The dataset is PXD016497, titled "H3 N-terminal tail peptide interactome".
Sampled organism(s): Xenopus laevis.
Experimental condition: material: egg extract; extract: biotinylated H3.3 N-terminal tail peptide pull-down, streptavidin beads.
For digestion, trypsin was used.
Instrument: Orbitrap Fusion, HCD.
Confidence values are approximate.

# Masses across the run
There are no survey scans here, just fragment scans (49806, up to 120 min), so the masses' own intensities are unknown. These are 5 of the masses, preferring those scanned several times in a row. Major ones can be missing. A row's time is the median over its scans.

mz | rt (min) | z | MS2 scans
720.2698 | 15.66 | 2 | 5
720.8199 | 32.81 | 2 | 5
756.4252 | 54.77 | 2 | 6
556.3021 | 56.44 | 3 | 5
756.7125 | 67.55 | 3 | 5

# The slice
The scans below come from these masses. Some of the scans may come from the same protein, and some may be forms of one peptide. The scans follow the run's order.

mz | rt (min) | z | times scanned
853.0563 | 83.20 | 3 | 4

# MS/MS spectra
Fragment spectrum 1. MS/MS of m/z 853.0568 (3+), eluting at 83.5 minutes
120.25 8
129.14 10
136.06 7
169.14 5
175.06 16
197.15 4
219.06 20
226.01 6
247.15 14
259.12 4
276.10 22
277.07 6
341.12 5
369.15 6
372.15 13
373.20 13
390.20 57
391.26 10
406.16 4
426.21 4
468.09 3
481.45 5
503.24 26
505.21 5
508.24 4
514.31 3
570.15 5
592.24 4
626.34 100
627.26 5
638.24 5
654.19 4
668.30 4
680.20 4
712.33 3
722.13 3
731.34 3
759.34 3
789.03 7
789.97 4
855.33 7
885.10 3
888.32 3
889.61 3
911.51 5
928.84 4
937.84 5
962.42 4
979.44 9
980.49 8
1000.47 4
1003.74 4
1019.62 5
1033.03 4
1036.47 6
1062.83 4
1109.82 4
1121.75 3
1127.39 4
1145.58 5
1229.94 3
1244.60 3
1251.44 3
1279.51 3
Potential peptides:
1. VFEEYKDFSTQFGPVEC[Trioxidation]LNTR	speculative, 35%
From: Pyruvate carboxylase (LOC108715122, A0A1L8GCZ4), if the peptide is right
Annotated peaks:
120.25 8 none
129.14 10 none
136.06 7 none
169.14 5 none
175.06 16 none
197.15 4 none
219.06 20 none
226.01 6 none
247.15 14 b2
259.12 4 none
276.10 22 none
277.07 6 none
341.12 5 none
369.15 6 none
372.15 13 none
373.20 13 y3-NH3
390.20 57 y3
391.26 10 none
406.16 4 FEE internal
426.21 4 none
468.09 3 none
481.45 5 none
503.24 26 none
505.21 5 b4
508.24 4 none
514.31 3 none
570.15 5 none
592.24 4 none
626.34 100 none
627.26 5 none
638.24 5 none
654.19 4 none
668.30 4 b5
680.20 4 none
712.33 3 none
722.13 3 none
731.34 3 none
759.34 3 none
789.03 7 none
789.97 4 none
855.33 7 none
885.10 3 none
888.32 3 none
889.61 3 none
911.51 5 none
928.84 4 none
937.84 5 none
962.42 4 y8-NH3
979.44 9 y8
980.49 8 none
1000.47 4 none
1003.74 4 none
1019.62 5 none
1033.03 4 none
1036.47 6 y9
1062.83 4 none
1109.82 4 none
1121.75 3 none
1127.39 4 none
1145.58 5 none
1229.94 3 none
1244.60 3 none
1251.44 3 none
1279.51 3 none

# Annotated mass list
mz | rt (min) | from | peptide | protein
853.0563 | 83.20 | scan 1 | VFEEYKDFSTQFGPVEC[Trioxidation]LNTR (only a guess) | Pyruvate carboxylase (A0A1L8GCZ4), if the peptide is right